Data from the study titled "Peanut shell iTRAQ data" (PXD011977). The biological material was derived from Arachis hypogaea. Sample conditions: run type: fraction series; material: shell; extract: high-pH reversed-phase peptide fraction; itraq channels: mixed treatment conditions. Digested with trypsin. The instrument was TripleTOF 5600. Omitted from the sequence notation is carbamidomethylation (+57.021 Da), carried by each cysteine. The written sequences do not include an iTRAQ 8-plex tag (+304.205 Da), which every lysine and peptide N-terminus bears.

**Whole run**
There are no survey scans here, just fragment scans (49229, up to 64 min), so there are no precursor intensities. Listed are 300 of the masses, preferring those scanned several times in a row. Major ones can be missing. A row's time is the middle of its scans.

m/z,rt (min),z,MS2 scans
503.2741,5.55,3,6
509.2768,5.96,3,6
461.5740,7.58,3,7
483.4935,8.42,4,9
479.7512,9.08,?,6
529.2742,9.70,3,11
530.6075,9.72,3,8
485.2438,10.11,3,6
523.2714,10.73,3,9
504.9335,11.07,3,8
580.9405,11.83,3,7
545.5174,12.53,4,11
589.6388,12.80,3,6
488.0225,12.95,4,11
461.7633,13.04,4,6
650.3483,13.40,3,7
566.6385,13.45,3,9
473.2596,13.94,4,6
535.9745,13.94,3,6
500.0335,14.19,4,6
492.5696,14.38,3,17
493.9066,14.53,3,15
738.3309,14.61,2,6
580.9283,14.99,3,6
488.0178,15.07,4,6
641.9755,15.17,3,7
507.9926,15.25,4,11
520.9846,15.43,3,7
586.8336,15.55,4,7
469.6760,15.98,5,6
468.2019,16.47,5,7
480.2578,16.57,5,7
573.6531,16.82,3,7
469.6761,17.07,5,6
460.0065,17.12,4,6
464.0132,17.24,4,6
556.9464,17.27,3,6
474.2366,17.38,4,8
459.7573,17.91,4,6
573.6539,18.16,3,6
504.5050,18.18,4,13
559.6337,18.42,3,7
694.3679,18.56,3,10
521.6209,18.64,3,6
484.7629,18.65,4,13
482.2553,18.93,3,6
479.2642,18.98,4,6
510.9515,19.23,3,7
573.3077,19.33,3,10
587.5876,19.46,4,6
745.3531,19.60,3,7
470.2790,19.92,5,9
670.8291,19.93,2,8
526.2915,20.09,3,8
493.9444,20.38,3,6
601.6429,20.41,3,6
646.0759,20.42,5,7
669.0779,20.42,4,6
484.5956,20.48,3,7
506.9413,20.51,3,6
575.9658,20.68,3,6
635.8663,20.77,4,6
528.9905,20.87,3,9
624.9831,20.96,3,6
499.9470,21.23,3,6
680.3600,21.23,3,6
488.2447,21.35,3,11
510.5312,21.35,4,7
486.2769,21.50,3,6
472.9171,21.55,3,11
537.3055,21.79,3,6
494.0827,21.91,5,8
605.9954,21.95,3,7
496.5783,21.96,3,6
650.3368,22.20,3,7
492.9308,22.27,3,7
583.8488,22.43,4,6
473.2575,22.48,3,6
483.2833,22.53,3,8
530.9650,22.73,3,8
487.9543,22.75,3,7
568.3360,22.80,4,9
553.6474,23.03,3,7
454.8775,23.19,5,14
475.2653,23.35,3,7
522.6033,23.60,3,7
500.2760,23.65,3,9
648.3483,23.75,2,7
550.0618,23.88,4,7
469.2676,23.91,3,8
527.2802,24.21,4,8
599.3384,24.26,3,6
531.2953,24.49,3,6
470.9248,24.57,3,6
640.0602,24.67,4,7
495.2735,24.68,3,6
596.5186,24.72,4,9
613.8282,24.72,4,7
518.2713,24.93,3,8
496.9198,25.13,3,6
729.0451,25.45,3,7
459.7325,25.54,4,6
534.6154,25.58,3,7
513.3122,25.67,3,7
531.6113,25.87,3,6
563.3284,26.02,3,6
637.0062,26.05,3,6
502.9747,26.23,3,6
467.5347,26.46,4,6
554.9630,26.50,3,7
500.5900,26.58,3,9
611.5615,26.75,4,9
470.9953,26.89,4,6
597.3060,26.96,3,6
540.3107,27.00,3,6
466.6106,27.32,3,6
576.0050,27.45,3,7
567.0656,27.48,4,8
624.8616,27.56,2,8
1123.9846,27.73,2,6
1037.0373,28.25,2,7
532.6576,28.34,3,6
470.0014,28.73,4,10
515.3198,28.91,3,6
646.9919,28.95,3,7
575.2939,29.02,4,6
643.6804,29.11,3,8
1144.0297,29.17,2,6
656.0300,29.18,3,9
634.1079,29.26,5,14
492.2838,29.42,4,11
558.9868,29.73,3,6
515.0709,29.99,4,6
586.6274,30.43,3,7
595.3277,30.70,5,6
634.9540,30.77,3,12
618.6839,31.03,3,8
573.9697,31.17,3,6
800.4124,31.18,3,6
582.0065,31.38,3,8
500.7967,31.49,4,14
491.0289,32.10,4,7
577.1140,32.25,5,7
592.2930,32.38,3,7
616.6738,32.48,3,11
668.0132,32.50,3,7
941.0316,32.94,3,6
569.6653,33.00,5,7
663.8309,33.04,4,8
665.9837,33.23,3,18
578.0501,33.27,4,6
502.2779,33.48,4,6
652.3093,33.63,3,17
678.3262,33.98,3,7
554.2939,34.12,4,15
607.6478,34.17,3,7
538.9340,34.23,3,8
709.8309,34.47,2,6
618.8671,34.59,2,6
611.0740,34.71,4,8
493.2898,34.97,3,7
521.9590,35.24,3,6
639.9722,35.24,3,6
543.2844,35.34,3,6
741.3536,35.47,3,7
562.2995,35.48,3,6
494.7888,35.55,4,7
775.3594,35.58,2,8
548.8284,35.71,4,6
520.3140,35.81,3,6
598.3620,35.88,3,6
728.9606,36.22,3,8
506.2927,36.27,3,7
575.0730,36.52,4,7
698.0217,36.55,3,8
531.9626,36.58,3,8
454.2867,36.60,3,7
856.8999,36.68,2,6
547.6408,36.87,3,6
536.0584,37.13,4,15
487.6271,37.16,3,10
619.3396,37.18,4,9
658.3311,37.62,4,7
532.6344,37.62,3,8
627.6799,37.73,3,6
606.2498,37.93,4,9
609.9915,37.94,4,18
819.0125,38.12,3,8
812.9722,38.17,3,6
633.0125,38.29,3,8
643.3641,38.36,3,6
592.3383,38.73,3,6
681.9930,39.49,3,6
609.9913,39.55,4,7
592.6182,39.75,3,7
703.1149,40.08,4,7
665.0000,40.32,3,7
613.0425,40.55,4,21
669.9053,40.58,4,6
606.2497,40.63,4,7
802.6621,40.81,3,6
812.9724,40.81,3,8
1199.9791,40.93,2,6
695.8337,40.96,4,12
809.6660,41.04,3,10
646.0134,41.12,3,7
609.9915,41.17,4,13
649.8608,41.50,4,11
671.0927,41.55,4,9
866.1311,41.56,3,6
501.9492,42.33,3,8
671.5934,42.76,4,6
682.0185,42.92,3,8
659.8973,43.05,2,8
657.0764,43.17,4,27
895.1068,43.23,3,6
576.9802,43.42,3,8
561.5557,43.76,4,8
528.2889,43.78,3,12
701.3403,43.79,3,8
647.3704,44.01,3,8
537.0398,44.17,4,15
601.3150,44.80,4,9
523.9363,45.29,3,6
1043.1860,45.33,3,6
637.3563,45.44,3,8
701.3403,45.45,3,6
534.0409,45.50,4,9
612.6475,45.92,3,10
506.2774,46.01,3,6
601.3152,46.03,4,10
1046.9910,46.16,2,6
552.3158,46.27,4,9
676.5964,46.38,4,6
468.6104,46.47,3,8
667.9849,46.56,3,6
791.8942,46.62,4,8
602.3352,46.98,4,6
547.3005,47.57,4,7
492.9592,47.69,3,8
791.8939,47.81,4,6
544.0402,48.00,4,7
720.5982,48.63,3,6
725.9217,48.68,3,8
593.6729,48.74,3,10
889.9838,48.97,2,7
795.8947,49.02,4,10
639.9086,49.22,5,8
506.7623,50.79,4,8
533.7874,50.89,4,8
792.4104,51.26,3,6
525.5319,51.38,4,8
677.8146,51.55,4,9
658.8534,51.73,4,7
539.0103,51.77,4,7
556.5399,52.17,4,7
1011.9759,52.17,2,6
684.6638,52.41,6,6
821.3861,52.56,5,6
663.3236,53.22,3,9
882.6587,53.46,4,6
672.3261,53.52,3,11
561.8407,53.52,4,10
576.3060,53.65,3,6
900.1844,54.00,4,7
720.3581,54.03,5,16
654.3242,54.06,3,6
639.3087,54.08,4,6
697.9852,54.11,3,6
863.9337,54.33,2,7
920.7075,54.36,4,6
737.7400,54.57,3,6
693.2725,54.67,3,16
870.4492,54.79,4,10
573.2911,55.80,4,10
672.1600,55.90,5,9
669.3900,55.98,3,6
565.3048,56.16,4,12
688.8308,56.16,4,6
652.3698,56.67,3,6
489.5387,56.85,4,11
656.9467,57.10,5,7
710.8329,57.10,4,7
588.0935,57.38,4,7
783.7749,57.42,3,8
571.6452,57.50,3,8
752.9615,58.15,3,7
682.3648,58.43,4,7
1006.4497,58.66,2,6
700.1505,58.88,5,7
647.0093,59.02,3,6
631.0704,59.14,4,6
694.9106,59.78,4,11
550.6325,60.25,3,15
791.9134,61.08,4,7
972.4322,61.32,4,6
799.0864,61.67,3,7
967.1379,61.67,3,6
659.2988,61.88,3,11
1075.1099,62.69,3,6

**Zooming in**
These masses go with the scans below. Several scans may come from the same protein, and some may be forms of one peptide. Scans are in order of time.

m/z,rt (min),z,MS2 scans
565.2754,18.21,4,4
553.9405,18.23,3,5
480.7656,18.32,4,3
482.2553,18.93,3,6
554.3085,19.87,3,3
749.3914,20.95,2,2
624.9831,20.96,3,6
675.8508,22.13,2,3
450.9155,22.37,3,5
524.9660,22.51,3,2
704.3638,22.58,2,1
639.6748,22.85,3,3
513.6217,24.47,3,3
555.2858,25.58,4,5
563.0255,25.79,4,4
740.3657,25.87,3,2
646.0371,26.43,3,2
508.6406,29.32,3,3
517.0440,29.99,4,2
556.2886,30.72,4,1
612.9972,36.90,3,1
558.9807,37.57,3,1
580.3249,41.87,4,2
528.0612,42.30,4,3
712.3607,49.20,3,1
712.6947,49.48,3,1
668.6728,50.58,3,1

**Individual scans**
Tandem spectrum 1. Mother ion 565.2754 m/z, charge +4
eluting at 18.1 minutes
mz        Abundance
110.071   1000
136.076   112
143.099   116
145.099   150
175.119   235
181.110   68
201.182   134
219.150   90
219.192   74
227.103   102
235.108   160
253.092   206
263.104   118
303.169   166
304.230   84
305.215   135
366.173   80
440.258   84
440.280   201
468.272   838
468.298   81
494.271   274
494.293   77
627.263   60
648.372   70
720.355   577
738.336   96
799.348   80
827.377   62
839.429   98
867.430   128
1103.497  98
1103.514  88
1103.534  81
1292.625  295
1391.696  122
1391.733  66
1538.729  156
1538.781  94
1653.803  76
Proposed peptide: YHDFVTAPEREDFTAR (99%)
Peak annotations: 110.071 immonium H | 136.076 immonium Y | 175.119 y1 | 227.103 int PE | 235.108 int DF-CO | 253.092 int HD | 263.104 int DF | 303.169 b2²⁺ | 305.215 whole tag | 440.280 a1 | 468.272 b1 | 494.271 y4 | 720.355 b3 | 738.336 y6 | 827.377 y14²⁺ | 839.429 a4 | 867.430 b4 | 1103.514 y9-NH3 | 1292.625 y11 | 1391.696 y12 | 1538.781 y13 | 1653.803 y14

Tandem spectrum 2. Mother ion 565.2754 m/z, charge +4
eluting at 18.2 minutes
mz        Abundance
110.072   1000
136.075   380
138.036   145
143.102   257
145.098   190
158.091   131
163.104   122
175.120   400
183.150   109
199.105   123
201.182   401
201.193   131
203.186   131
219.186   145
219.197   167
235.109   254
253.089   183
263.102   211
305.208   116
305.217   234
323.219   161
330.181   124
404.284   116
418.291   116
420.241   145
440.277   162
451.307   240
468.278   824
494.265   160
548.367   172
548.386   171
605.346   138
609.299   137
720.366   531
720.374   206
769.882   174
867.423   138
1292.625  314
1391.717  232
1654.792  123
The same precursor as scan 1 and at about the same time. Shared peaks include that scan's b1, b3, b4, y1, y4, y11 and y12.
Proposed peptide: YHDFVTAPEREDFTAR (99%)
Peak annotations: 110.072 immonium H | 136.075 immonium Y | 158.091 y1-NH3 | 175.120 y1 | 235.109 int DF-CO | 253.089 int HD | 263.102 int DF | 305.217 whole tag | 330.181 y3-NH3 | 440.277 a1 | 468.278 b1 | 494.265 y4 | 605.346 b2 | 609.299 y5 | 720.366 b3 | 769.882 y13²⁺ | 867.423 b4 | 1292.625 y11 | 1391.717 y12

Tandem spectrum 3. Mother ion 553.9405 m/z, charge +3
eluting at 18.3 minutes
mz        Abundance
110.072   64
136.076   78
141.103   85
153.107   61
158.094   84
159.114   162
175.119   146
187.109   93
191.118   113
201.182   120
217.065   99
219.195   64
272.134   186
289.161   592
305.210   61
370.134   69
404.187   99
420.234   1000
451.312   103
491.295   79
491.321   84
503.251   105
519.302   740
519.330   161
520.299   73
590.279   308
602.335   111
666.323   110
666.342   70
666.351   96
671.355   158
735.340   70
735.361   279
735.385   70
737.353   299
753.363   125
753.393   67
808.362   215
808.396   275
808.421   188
Proposed peptide: DVM(ox)SVAFSVDNR (99%)
Peak annotations: 158.094 y1-NH3 | 159.114 int SV-CO | 175.119 y1 | 187.109 int SV | 272.134 y2-NH3 | 289.161 y2 | 305.210 whole tag | 404.187 y3 | 420.234 b1 | 491.321 a2 | 503.251 y4 | 519.302 b2 | 520.299 b2 isotope | 590.279 y5 | 602.335 b3-CH4SO | 666.342 b3 | 735.361 b4-H2O | 737.353 y6 | 753.363 b4 | 808.396 y7

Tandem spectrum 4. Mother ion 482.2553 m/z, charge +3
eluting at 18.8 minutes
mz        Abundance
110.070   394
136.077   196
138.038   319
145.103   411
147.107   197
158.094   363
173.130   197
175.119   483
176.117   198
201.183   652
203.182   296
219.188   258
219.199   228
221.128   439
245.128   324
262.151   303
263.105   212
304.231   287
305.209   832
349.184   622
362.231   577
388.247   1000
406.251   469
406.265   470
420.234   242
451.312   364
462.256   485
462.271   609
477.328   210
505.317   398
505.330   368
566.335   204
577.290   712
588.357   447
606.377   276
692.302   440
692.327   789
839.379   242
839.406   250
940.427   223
Proposed peptide: TVTFDDLSSR (99%)
Peak annotations: 158.094 y1-NH3 | 175.119 y1 | 245.128 y2-NH3 | 262.151 y2 | 263.105 int FD | 305.209 whole tag | 349.184 y3 | 406.265 b1 | 462.271 y4 | 477.328 a2 | 505.330 b2 | 577.290 y5 | 588.357 b3-H2O | 606.377 b3 | 692.327 y6 | 839.379 y7 | 940.427 y8

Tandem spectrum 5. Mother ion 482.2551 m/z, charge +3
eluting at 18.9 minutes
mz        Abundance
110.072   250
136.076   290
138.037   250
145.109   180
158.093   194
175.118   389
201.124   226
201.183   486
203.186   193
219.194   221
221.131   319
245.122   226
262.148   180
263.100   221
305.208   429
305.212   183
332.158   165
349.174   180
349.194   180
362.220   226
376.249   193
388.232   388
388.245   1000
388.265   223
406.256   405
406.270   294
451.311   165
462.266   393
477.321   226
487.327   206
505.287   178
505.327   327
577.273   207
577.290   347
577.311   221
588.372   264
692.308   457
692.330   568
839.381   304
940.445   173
Same precursor as scan 4 and at about the same time. The peaks in common include that scan's y1, y2, y3, y4, y5, y6, y7 and y8.
Proposed peptide: TVTFDDLSSR (99%)
Peak annotations: 158.093 y1-NH3 | 175.118 y1 | 245.122 y2-NH3 | 262.148 y2 | 305.212 whole tag | 332.158 y3-NH3 | 349.174 y3 | 406.256 b1 | 462.266 y4 | 477.321 a2 | 487.327 b2-H2O | 505.327 b2 | 577.290 y5 | 588.372 b3-H2O | 692.330 y6 | 839.381 y7 | 940.445 y8

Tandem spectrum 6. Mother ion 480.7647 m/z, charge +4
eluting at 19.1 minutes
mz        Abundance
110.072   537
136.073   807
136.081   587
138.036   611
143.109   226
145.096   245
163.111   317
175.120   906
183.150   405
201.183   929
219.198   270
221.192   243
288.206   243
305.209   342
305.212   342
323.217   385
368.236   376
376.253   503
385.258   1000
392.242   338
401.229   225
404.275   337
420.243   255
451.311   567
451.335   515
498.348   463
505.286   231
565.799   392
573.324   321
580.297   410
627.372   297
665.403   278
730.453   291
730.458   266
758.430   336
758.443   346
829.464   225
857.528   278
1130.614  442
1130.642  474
Proposed peptide: REPAVASDYELPLR (99%)
Peak annotations: 136.073 immonium Y | 175.120 y1 | 288.206 y2 | 305.212 whole tag | 368.236 y3-NH3 | 385.258 y3 | 420.243 b5-H2O²⁺ | 498.348 y4 | 565.799 b8²⁺ | 573.324 b2-NH3 | 627.372 y5 | 730.453 a4 | 758.443 b4 | 857.528 b5 | 1130.614 b8

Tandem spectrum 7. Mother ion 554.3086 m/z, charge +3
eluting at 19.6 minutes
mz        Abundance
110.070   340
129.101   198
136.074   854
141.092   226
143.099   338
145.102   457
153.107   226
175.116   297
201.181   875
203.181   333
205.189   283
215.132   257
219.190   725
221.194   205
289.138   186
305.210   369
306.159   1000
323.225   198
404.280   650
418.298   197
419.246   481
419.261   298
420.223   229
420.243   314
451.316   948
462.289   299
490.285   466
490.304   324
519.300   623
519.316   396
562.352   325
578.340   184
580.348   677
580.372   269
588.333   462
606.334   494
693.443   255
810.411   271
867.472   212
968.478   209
Proposed peptide: VDSFGGTLEK (99%)
Peak annotations: 305.210 whole tag | 404.280 b1 | 451.316 y1 | 519.300 b2 | 562.352 y2-H2O | 578.340 a3 | 580.372 y2 | 588.333 b3-H2O | 606.334 b3 | 693.443 y3 | 810.411 b5 | 867.472 b6 | 968.478 b7

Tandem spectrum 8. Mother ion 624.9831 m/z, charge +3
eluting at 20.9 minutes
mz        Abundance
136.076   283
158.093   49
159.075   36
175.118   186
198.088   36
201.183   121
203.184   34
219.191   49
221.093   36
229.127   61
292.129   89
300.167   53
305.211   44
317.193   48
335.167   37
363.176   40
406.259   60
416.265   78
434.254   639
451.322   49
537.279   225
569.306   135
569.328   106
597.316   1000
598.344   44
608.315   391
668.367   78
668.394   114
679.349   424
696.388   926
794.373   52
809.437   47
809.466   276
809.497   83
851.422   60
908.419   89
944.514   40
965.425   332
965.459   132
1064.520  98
Proposed peptide: EYVIVGGGN(deam)AAGYAAR (99%)
Peak annotations: 136.076 immonium Y | 158.093 y1-NH3 | 175.118 y1 | 221.093 int GY | 229.127 y2-NH3 | 292.129 int AGY | 300.167 y3-NH3 | 305.211 whole tag | 317.193 y3 | 406.259 a1 | 434.254 b1 | 537.279 y5 | 569.328 a2 | 597.316 b2 | 608.315 y6 | 668.394 a3 | 679.349 y7 | 696.388 b3 | 794.373 y8 | 809.466 b4 | 908.419 y10 | 965.459 y11 | 1064.520 y12

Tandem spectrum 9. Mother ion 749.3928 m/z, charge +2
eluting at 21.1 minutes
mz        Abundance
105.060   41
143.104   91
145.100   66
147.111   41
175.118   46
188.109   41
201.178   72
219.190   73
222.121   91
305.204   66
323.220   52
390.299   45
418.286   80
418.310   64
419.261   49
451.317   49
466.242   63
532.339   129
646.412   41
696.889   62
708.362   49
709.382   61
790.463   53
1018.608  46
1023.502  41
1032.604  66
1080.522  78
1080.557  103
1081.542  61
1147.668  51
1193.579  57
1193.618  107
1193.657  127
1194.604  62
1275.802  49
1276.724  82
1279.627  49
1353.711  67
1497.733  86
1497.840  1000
Proposed peptide: LGTVDIEYQR (90%)
Peak annotations: 175.118 y1 | 390.299 a1 | 418.286 b1 | 466.242 y3 | 708.362 y5 | 790.463 b5 | 1023.502 y8 | 1032.604 b7 | 1080.522 y9 | 1081.542 y9 isotope

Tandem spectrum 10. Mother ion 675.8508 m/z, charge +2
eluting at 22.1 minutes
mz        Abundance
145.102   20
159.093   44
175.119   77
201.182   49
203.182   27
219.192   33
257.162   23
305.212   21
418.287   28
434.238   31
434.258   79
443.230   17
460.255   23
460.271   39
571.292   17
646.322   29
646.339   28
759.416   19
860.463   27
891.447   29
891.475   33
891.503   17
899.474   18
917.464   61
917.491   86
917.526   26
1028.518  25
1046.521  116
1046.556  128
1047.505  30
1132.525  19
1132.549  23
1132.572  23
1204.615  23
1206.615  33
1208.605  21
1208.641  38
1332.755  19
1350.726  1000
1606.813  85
Proposed peptide: EGTIGEWVR (99%)
Peak annotations: 159.093 immonium W | 175.119 y1 | 257.162 y2-NH3 | 305.212 whole tag | 434.258 b1 | 443.230 y3-NH3 | 460.271 y3 | 571.292 y4-H2O | 646.322 y5 | 759.416 y6 | 860.463 y7 | 891.475 b6 | 899.474 y8-H2O | 917.491 y8 | 1350.726 p

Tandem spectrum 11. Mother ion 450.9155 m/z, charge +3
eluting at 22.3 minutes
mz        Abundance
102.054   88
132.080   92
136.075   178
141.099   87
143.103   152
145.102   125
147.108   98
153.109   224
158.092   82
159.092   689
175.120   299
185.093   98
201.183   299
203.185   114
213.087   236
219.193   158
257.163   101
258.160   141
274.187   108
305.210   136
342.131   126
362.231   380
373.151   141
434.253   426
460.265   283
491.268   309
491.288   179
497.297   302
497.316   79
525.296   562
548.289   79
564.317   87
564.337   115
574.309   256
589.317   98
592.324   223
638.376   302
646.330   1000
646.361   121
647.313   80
Same neutral mass as scan 10, in a different charge state and at about the same time. The peaks in common include scan 10's b1, y1, y3 and y5.
Proposed peptide: EGTIGEWVR (99%)
Peak annotations: 102.054 immonium E | 158.092 y1-NH3 | 159.092 immonium W | 175.120 y1 | 257.163 y2-NH3 | 274.187 y2 | 305.210 whole tag | 373.151 int GEW | 434.253 b1 | 460.265 y3 | 491.268 b2 | 564.337 a3 | 574.309 b3-H2O | 589.317 y4 | 592.324 b3 | 646.330 y5

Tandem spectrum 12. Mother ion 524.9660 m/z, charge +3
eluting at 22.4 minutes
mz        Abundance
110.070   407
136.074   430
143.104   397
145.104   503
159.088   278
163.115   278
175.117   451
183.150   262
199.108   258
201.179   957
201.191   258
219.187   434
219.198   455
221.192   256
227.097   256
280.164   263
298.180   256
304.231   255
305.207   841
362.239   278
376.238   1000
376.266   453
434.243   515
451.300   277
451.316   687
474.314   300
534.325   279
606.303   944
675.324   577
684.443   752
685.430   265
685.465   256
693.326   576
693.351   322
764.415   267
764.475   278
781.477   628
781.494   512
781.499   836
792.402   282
Proposed peptide: EGDSVPPISLVR (99%)
Peak annotations: 175.117 y1 | 280.164 int PIS-H2O | 298.180 int PIS | 305.207 whole tag | 434.243 b1 | 474.314 y4 | 606.303 b3 | 675.324 b4-H2O | 684.443 y6 | 693.326 b4 | 764.415 a5 | 764.475 y7-NH3 | 781.494 y7 | 792.402 b5

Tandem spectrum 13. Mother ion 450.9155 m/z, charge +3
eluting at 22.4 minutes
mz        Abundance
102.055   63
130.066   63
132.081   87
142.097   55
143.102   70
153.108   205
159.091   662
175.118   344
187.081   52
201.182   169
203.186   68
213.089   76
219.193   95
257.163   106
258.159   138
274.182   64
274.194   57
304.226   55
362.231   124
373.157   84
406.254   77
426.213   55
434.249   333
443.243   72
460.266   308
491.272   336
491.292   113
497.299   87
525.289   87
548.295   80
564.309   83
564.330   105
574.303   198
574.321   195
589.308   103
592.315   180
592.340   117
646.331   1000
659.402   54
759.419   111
The same precursor as scan 11 and at about the same time. The peaks in common include scan 11's b1, b2, b3, y1, y2, y3, y4 and y5.
Proposed peptide: EGTIGEWVR (99%)
Peak annotations: 102.055 immonium E | 159.091 immonium W | 175.118 y1 | 257.163 y2-NH3 | 274.182 y2 | 406.254 a1 | 434.249 b1 | 443.243 y3-NH3 | 460.266 y3 | 491.272 b2 | 564.330 a3 | 574.321 b3-H2O | 589.308 y4 | 592.315 b3 | 646.331 y5 | 759.419 y6

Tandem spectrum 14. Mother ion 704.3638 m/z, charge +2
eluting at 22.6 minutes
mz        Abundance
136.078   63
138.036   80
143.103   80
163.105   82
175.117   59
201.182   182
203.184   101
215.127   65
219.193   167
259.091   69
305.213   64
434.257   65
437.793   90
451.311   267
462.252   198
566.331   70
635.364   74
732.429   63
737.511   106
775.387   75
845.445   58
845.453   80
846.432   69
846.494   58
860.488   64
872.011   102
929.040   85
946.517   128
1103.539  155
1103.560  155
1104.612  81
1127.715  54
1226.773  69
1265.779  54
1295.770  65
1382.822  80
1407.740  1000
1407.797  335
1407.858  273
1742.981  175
Proposed peptide: GGEALVDVMGR (90%)
Peak annotations: 175.117 y1 | 305.213 whole tag | 462.252 y4 | 732.429 b5 | 860.488 y8 | 946.517 b7

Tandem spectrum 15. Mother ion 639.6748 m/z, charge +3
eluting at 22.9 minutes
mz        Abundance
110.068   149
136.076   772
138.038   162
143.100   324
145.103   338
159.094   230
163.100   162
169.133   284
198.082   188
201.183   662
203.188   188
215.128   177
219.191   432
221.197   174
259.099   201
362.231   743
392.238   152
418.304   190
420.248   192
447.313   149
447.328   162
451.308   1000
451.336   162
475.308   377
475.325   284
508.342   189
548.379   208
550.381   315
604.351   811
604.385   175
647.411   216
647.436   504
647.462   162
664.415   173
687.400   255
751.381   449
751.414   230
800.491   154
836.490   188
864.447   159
Proposed peptide: GIEM(ox)LYQDPVK (99%)
Peak annotations: 136.076 immonium Y | 362.231 b1 | 447.328 a2 | 451.308 y1 | 475.325 b2 | 550.381 y2 | 604.351 b3 | 647.436 y3 | 751.381 b4 | 864.447 b5

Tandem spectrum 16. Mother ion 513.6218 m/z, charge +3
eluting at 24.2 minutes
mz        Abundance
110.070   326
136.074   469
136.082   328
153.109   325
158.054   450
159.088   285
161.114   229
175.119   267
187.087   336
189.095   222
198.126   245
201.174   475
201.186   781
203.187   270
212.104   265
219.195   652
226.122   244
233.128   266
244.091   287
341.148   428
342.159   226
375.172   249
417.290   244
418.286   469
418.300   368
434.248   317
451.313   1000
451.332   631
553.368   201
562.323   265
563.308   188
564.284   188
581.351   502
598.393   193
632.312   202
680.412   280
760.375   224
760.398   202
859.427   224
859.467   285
Proposed peptide: LYVVQTRPQM (99%)
Peak annotations: 136.074 immonium Y | 375.172 y3 | 418.300 b1 | 553.368 a2 | 581.351 b2 | 632.312 y5 | 680.412 b3 | 760.375 y6 | 859.427 y7

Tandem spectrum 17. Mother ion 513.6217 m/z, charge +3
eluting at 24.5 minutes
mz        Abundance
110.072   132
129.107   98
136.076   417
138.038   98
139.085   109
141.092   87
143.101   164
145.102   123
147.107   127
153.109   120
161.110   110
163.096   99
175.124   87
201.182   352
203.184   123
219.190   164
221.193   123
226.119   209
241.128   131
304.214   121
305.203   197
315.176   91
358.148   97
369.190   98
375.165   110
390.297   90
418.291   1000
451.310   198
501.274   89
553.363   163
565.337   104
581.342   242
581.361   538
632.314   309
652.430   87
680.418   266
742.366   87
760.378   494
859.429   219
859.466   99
The same precursor as scan 16 and at about the same time. Recurring here: that scan's b1, b2, b3, y3, y5, y6 and y7.
Proposed peptide: LYVVQTRPQM (99%)
Peak annotations: 136.076 immonium Y | 226.119 int PQ | 358.148 y3-NH3 | 375.165 y3 | 390.297 a1 | 418.291 b1 | 553.363 a2 | 581.361 b2 | 632.314 y5 | 652.430 a3 | 680.418 b3 | 742.366 y6-H2O | 760.378 y6 | 859.429 y7

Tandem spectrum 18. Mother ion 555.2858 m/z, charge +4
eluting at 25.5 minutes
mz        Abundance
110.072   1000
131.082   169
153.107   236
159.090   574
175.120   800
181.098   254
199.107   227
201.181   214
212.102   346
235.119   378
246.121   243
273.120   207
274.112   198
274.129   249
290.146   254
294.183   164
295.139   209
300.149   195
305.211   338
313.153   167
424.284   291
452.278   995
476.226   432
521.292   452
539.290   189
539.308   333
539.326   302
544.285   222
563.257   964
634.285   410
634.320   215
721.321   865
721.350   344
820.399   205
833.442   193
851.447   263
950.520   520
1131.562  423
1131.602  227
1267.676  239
Proposed peptide: FSPNTVHPTIVSASWDR (99%)
Peak annotations: 110.072 immonium H | 159.090 immonium W | 175.120 y1 | 181.098 int PT-H2O | 199.107 int PT | 212.102 int PN | 235.119 int HP | 246.121 int SW-CO | 273.120 y2-NH3 | 274.112 int SW | 290.146 y2 | 295.139 int PNT-H2O | 305.211 whole tag | 313.153 int PNT | 424.284 a1 | 452.278 b1 | 476.226 y3 | 521.292 b2-H2O | 539.308 b2 | 544.285 b7²⁺ | 563.257 y4 | 634.285 y5 | 634.320 b9-H2O²⁺ | 721.321 y6 | 820.399 y7 | 833.442 b5-H2O | 851.447 b5 | 950.520 b6 | 1131.562 y10 | 1267.676 b9-H2O

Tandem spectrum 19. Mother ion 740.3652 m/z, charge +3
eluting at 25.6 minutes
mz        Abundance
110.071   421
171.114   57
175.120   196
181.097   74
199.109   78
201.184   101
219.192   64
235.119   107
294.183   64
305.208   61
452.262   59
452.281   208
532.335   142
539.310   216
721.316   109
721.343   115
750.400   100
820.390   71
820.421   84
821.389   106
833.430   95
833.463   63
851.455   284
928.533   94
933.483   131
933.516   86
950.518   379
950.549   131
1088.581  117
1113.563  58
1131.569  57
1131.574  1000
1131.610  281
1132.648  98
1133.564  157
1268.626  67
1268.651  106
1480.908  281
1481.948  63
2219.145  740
Proposed peptide: FSPNTVHPTIVSASWDR at M+1 (85%)
Peak annotations: 110.071 immonium H | 171.114 int PT-CO | 175.120 y1 | 181.097 int PT-H2O | 199.109 int PT | 235.119 int HP | 305.208 whole tag | 452.281 b1 | 539.310 b2 | 721.316 y6 | 750.400 b4 | 820.390 y7 | 821.389 y7 isotope | 833.430 b5-H2O | 851.455 b5 | 933.483 y8 | 950.518 b6 | 1113.563 y10-H2O | 1131.574 y10 | 1268.626 y11 | 1268.651 b9-NH3

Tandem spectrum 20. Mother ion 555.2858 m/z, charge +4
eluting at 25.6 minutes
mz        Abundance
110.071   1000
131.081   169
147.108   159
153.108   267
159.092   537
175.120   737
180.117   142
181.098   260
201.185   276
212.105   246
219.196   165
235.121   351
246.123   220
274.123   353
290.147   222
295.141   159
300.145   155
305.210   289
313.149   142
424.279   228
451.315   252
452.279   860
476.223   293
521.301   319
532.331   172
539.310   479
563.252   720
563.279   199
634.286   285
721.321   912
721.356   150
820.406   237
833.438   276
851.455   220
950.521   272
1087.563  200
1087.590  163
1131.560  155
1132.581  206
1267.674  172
The same precursor as scan 18 and at about the same time. Recurring here: scan 18's y1, y2, y3, y4, y5, y6, y7 and y10.
Proposed peptide: FSPNTVHPTIVSASWDR (99%)
Peak annotations: 110.071 immonium H | 159.092 immonium W | 175.120 y1 | 212.105 int PN | 235.121 int HP | 246.123 int SW-CO | 274.123 int SW | 290.147 y2 | 295.141 int PNT-H2O | 305.210 whole tag | 313.149 int PNT | 424.279 a1 | 452.279 b1 | 476.223 y3 | 521.301 b2-H2O | 539.310 b2 | 563.252 y4 | 634.286 y5 | 721.321 y6 | 820.406 y7 | 833.438 b5-H2O | 851.455 b5 | 950.521 b6 | 1087.590 b7 | 1131.560 y10 | 1132.581 y10 isotope | 1267.674 b9-H2O

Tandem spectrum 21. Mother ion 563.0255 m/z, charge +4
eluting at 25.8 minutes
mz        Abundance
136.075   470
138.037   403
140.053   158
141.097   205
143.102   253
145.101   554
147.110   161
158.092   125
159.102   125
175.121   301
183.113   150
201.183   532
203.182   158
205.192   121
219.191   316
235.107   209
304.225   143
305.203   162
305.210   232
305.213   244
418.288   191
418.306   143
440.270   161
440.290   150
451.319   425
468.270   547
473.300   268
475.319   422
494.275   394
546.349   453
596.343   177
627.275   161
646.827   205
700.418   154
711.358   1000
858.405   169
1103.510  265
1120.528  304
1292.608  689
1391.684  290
Proposed peptide: YQDFVTAPEREDFTAR (99%)
Peak annotations: 136.075 immonium Y | 158.092 y1-NH3 | 175.121 y1 | 305.210 whole tag | 440.290 a1 | 468.270 b1 | 494.275 y4 | 596.343 b2 | 627.275 int PERED | 646.827 y11²⁺ | 711.358 b3 | 858.405 b4 | 1103.510 y9-NH3 | 1120.528 y9 | 1292.608 y11 | 1391.684 y12

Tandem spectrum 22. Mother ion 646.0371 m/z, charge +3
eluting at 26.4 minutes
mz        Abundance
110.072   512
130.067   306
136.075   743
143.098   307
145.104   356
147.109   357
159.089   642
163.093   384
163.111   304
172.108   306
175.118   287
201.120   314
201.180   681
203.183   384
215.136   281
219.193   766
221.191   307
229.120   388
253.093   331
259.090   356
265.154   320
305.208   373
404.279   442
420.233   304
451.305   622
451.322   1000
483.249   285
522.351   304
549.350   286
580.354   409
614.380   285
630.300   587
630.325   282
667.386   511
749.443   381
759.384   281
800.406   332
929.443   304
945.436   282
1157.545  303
Proposed peptide: VFGQVVVGPPGSGK (60%); else VIPNDGLVRVTRHR (10%)
Peak annotations (top candidate): 305.208 whole tag | 404.279 b1 | 451.322 y1 | 580.354 a3 | 749.443 y5

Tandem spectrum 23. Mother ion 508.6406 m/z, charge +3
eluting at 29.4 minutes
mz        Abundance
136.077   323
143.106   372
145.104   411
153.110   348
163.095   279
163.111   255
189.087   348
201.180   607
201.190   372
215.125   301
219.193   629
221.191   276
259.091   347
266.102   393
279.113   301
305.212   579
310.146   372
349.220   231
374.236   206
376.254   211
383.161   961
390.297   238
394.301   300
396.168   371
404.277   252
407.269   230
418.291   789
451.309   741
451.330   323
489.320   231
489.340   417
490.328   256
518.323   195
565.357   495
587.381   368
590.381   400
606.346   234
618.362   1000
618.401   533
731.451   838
Proposed peptide: IAELVENK (99%)
Peak annotations: 305.212 whole tag | 390.297 a1 | 418.291 b1 | 451.309 y1 | 489.340 b2 | 518.323 y6²⁺ | 565.357 y2 | 590.381 a3 | 618.362 b3 | 731.451 b4

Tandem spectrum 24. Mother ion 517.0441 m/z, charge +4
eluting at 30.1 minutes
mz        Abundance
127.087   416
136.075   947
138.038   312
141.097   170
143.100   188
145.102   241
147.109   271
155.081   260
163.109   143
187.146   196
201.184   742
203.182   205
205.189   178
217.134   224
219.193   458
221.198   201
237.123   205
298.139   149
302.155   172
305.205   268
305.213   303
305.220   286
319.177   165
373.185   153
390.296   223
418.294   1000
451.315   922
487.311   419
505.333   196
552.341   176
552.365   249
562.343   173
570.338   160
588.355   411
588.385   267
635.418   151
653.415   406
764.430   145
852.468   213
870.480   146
Proposed peptide: ISTYTIGPFQTTK (99%)
Peak annotations: 127.087 int GP-CO | 136.075 immonium Y | 155.081 int GP | 305.213 whole tag | 373.185 int PFQ | 390.296 a1 | 418.294 b1 | 451.315 y1 | 487.311 b2-H2O | 505.333 b2 | 552.365 y2 | 588.355 b3-H2O | 635.418 y3-H2O | 653.415 y3 | 764.430 y4-NH3 | 852.468 b5-H2O | 870.480 b5

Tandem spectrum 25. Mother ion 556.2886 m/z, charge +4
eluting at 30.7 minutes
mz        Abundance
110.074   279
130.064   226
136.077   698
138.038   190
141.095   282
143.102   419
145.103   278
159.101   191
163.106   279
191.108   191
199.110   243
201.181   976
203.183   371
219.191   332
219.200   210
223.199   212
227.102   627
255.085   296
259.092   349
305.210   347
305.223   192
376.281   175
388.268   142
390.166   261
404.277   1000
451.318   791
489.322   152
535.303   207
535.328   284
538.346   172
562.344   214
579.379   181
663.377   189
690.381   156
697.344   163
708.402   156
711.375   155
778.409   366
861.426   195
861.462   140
Proposed peptide: VMQDTVPEYFEQK (99%)
Peak annotations: 136.077 immonium Y | 305.210 whole tag | 376.281 a1 | 390.166 int PEY | 404.277 b1 | 451.318 y1 | 535.328 b2 | 562.344 y2-NH3 | 579.379 y2 | 663.377 b3 | 708.402 y3 | 778.409 b4 | 861.462 b5-H2O

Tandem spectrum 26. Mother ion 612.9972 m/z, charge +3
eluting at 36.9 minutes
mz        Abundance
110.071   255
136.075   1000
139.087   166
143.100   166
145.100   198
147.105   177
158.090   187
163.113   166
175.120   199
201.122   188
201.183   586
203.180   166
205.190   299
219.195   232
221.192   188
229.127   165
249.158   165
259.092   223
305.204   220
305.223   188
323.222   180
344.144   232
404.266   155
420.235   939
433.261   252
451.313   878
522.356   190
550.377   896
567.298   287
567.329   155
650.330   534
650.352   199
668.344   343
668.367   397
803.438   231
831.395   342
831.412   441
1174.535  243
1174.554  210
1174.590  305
Proposed peptide: DFTYIDDIVK (99%)
Peak annotations: 136.075 immonium Y | 305.204 whole tag | 344.144 int IDD | 420.235 b1 | 451.313 y1 | 550.377 y2 | 567.298 b2 | 650.352 b3-H2O | 668.344 b3 | 831.412 b4 | 1174.554 b7

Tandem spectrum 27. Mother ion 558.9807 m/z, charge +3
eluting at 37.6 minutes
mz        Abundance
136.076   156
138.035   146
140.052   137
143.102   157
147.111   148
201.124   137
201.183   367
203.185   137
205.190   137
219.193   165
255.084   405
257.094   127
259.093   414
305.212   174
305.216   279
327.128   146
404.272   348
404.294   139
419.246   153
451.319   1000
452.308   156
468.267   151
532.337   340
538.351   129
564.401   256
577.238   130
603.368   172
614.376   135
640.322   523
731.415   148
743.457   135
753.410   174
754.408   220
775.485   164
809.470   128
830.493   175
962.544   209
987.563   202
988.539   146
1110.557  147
Proposed peptide: YGDILEDLK at M+1 (99%)
Peak annotations: 136.076 immonium Y | 305.212 whole tag | 451.319 y1 | 468.267 b1 | 564.401 y2 | 640.322 b3 | 753.410 b4 | 754.408 b4 isotope | 1110.557 b7

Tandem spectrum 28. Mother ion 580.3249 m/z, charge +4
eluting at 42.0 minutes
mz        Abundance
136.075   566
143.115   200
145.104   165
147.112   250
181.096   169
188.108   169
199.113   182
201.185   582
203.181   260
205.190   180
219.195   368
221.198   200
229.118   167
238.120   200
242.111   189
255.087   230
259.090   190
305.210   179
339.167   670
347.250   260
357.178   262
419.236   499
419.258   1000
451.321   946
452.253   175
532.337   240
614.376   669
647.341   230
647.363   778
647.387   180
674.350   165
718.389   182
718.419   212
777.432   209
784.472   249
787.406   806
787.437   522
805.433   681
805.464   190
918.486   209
Proposed peptide: NIDASIPTGTIFGIYK (99%)
Peak annotations: 136.075 immonium Y | 229.118 int ID | 305.210 whole tag | 357.178 int PTGT | 419.258 b1 | 451.321 y1 | 532.337 b2 | 614.376 y2 | 647.363 b3 | 718.389 b4 | 777.432 a5 | 784.472 y4 | 787.437 b5-H2O | 805.433 b5 | 918.486 b6

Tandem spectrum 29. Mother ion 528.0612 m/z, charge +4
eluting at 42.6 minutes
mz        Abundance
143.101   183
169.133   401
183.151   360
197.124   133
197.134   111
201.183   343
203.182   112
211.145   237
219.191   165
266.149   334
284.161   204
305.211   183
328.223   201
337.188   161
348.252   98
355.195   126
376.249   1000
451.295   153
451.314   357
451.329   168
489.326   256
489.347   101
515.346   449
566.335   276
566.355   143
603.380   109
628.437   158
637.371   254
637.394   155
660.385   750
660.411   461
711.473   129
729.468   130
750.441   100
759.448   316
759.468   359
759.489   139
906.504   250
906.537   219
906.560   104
Proposed peptide: ALGGGVFPVSAVLADK (99%)
Peak annotations: 266.149 int PVS-H2O | 284.161 int PVS | 305.211 whole tag | 348.252 a1 | 355.195 int PVSA | 376.249 b1 | 451.314 y1 | 489.326 b2 | 566.335 y2 | 603.380 b4 | 637.371 y3 | 660.411 b5 | 750.441 y4 | 759.468 b6 | 906.537 b7

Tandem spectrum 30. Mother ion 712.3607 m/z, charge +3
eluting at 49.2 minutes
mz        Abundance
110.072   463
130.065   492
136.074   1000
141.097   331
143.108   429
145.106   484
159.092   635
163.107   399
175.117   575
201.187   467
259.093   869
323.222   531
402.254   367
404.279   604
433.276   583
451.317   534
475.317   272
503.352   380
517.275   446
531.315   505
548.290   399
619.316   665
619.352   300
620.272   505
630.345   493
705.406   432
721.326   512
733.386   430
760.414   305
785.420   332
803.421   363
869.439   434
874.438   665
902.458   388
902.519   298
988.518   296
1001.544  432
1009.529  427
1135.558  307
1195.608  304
Proposed peptide: ENAPSVVFIDELDAVGR (99%)
Peak annotations: 175.117 y1 | 402.254 y4 | 517.275 y5 | 548.290 b2 | 619.352 b3 | 630.345 y6 | 785.420 b5-H2O | 803.421 b5 | 874.438 y8 | 902.458 b6 | 1001.544 b7

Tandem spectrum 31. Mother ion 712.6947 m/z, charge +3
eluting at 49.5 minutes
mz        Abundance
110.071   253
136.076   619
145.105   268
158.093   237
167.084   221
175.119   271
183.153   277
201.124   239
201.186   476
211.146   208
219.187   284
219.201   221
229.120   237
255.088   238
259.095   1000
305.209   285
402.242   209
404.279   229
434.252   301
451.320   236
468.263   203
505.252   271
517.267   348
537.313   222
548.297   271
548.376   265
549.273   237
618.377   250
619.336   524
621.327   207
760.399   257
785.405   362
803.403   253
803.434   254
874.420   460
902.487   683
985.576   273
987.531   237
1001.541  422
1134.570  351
Proposed peptide: ENAPSVVFIDELDAVGR at M+1 (90%)
Peak annotations: 158.093 y1-NH3 | 175.119 y1 | 305.209 whole tag | 402.242 y4 | 434.252 b1 | 517.267 y5 | 548.297 b2 | 619.336 b3 | 785.405 b5-H2O | 803.434 b5 | 874.420 y8 | 902.487 b6 | 987.531 y9 | 1001.541 b7 | 1134.570 y10

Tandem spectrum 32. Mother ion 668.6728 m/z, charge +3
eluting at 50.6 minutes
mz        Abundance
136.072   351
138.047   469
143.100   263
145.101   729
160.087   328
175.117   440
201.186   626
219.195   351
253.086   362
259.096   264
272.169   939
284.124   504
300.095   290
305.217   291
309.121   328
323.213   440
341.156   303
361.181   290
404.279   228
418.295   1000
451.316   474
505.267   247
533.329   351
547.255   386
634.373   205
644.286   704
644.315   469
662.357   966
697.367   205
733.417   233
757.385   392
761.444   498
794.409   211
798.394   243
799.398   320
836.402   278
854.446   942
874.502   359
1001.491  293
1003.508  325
Proposed peptide: IDEVLEFPLPGEGER (99%)
Peak annotations: 175.117 y1 | 284.124 int PGE | 361.181 y3 | 418.295 b1 | 533.329 b2 | 547.255 y5 | 634.373 a3 | 644.286 y6 | 662.357 b3 | 757.385 y7 | 761.444 b4 | 836.402 y8-H2O | 854.446 y8 | 874.502 b5 | 1001.491 y9

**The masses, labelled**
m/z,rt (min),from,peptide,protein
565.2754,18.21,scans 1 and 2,YHDFVTAPEREDFTAR,a variant or close relative of Heat shock 70 kDa protein (A0A444XCH2)
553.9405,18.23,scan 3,DVM(ox)SVAFSVDNR,Uncharacterized protein (A0A444Z0X7)
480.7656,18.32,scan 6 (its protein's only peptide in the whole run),REPAVASDYELPLR,Nucleobase-ascorbate transporter (A0A445AAF0) (rests on one peptide)
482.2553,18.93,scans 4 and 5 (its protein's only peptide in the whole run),TVTFDDLSSR,Phospho-2-dehydro-3-deoxyheptonate aldolase (A0A444Y924) (rests on one peptide)
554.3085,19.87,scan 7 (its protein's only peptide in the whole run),VDSFGGTLEK,DUF1350 domain-containing protein (A0A445CX02) (rests on one peptide)
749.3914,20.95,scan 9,LGTVDIEYQR,Expansin-like EG45 domain-containing protein (A0A445AS24)
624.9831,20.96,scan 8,EYVIVGGGN(deam)AAGYAAR,monodehydroascorbate reductase (NADH) (A0A445DTX5)
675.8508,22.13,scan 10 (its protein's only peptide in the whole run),EGTIGEWVR,Serine carboxypeptidase-like (A0A445EBW9) (rests on one peptide)
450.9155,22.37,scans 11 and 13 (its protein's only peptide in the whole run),EGTIGEWVR,Serine carboxypeptidase-like (A0A445EBW9) (rests on one peptide)
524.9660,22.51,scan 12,EGDSVPPISLVR,Uncharacterized protein (A0A444ZVR5)
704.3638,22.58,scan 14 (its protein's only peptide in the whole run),GGEALVDVMGR,Glycosyltransferase 61 catalytic domain-containing protein (A0A445ANY6) (rests on one peptide)
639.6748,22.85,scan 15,GIEM(ox)LYQDPVK,monodehydroascorbate reductase (NADH) (A0A445DTX5)
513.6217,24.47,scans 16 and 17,LYVVQTRPQM,Uncharacterized protein (A0A444ZVR5)
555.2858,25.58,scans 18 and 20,FSPNTVHPTIVSASWDR,Uncharacterized protein (A0A444Z0X7)
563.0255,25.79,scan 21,YQDFVTAPEREDFTAR,Heat shock 70 kDa protein (A0A444XCH2)
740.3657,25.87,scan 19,FSPNTVHPTIVSASWDR at M+1,Uncharacterized protein (A0A444Z0X7)
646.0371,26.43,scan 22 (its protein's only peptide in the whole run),VFGQVVVGPPGSGK (uncertain),"GPN-loop GTPase 2 (A0A445C8D2), if the peptide is right (rests on one peptide)"
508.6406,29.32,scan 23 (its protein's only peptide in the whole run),IAELVENK,"DNA gyrase subunit A, chloroplastic/mitochondrial (A0A445B1K5) (rests on one peptide)"
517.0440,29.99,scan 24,ISTYTIGPFQTTK,Heat shock 70 kDa protein (A0A444XCH2)
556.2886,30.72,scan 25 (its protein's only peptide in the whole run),VMQDTVPEYFEQK,MBD domain-containing protein (A0A445E8N3) (rests on one peptide)
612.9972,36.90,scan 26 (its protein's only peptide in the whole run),DFTYIDDIVK,UDP-glucuronate 4-epimerase (A0A445AVC3) (rests on one peptide)
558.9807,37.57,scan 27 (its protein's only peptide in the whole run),YGDILEDLK at M+1,Damage-control phosphatase ARMT1-like metal-binding domain-containing protein (A0A444YYF0) (rests on one peptide)
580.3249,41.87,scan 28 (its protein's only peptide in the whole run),NIDASIPTGTIFGIYK,fructose-bisphosphatase (A0A444ZWW0) (rests on one peptide)
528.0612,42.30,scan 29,ALGGGVFPVSAVLADK,Ornithine aminotransferase (A0A445DM37)
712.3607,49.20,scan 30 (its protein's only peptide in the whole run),ENAPSVVFIDELDAVGR,AAA+ ATPase domain-containing protein (A0A445DSM1) (rests on one peptide)
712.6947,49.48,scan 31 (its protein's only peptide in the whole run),ENAPSVVFIDELDAVGR at M+1,AAA+ ATPase domain-containing protein (A0A445DSM1) (rests on one peptide)
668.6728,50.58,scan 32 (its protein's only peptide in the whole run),IDEVLEFPLPGEGER,AAA+ ATPase domain-containing protein (A0A445A7B0) (rests on one peptide)

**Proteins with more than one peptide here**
- Scans 1, 2, 21 and 24: 3 peptides of Heat shock 70 kDa protein (Ahy_B09g094800, A0A444XCH2) or of its close relatives.
- Scans 3, 18, 19 and 20: 2 peptides of Uncharacterized protein (Ahy_B05g075272, A0A444Z0X7). These scans cover residues 107-118 and 157-173 of its 775 residues.
- Scans 8 and 15: 2 peptides of monodehydroascorbate reductase (NADH) (Ahy_A03g012685, A0A445DTX5). These scans cover residues 62-77 and 143-153 of its 497 residues.
- Scans 12, 16 and 17: 2 peptides of Uncharacterized protein (Ahy_B03g062802, A0A444ZVR5). These scans cover residues 1143-1154 and 1470-1479 of its 1479 residues.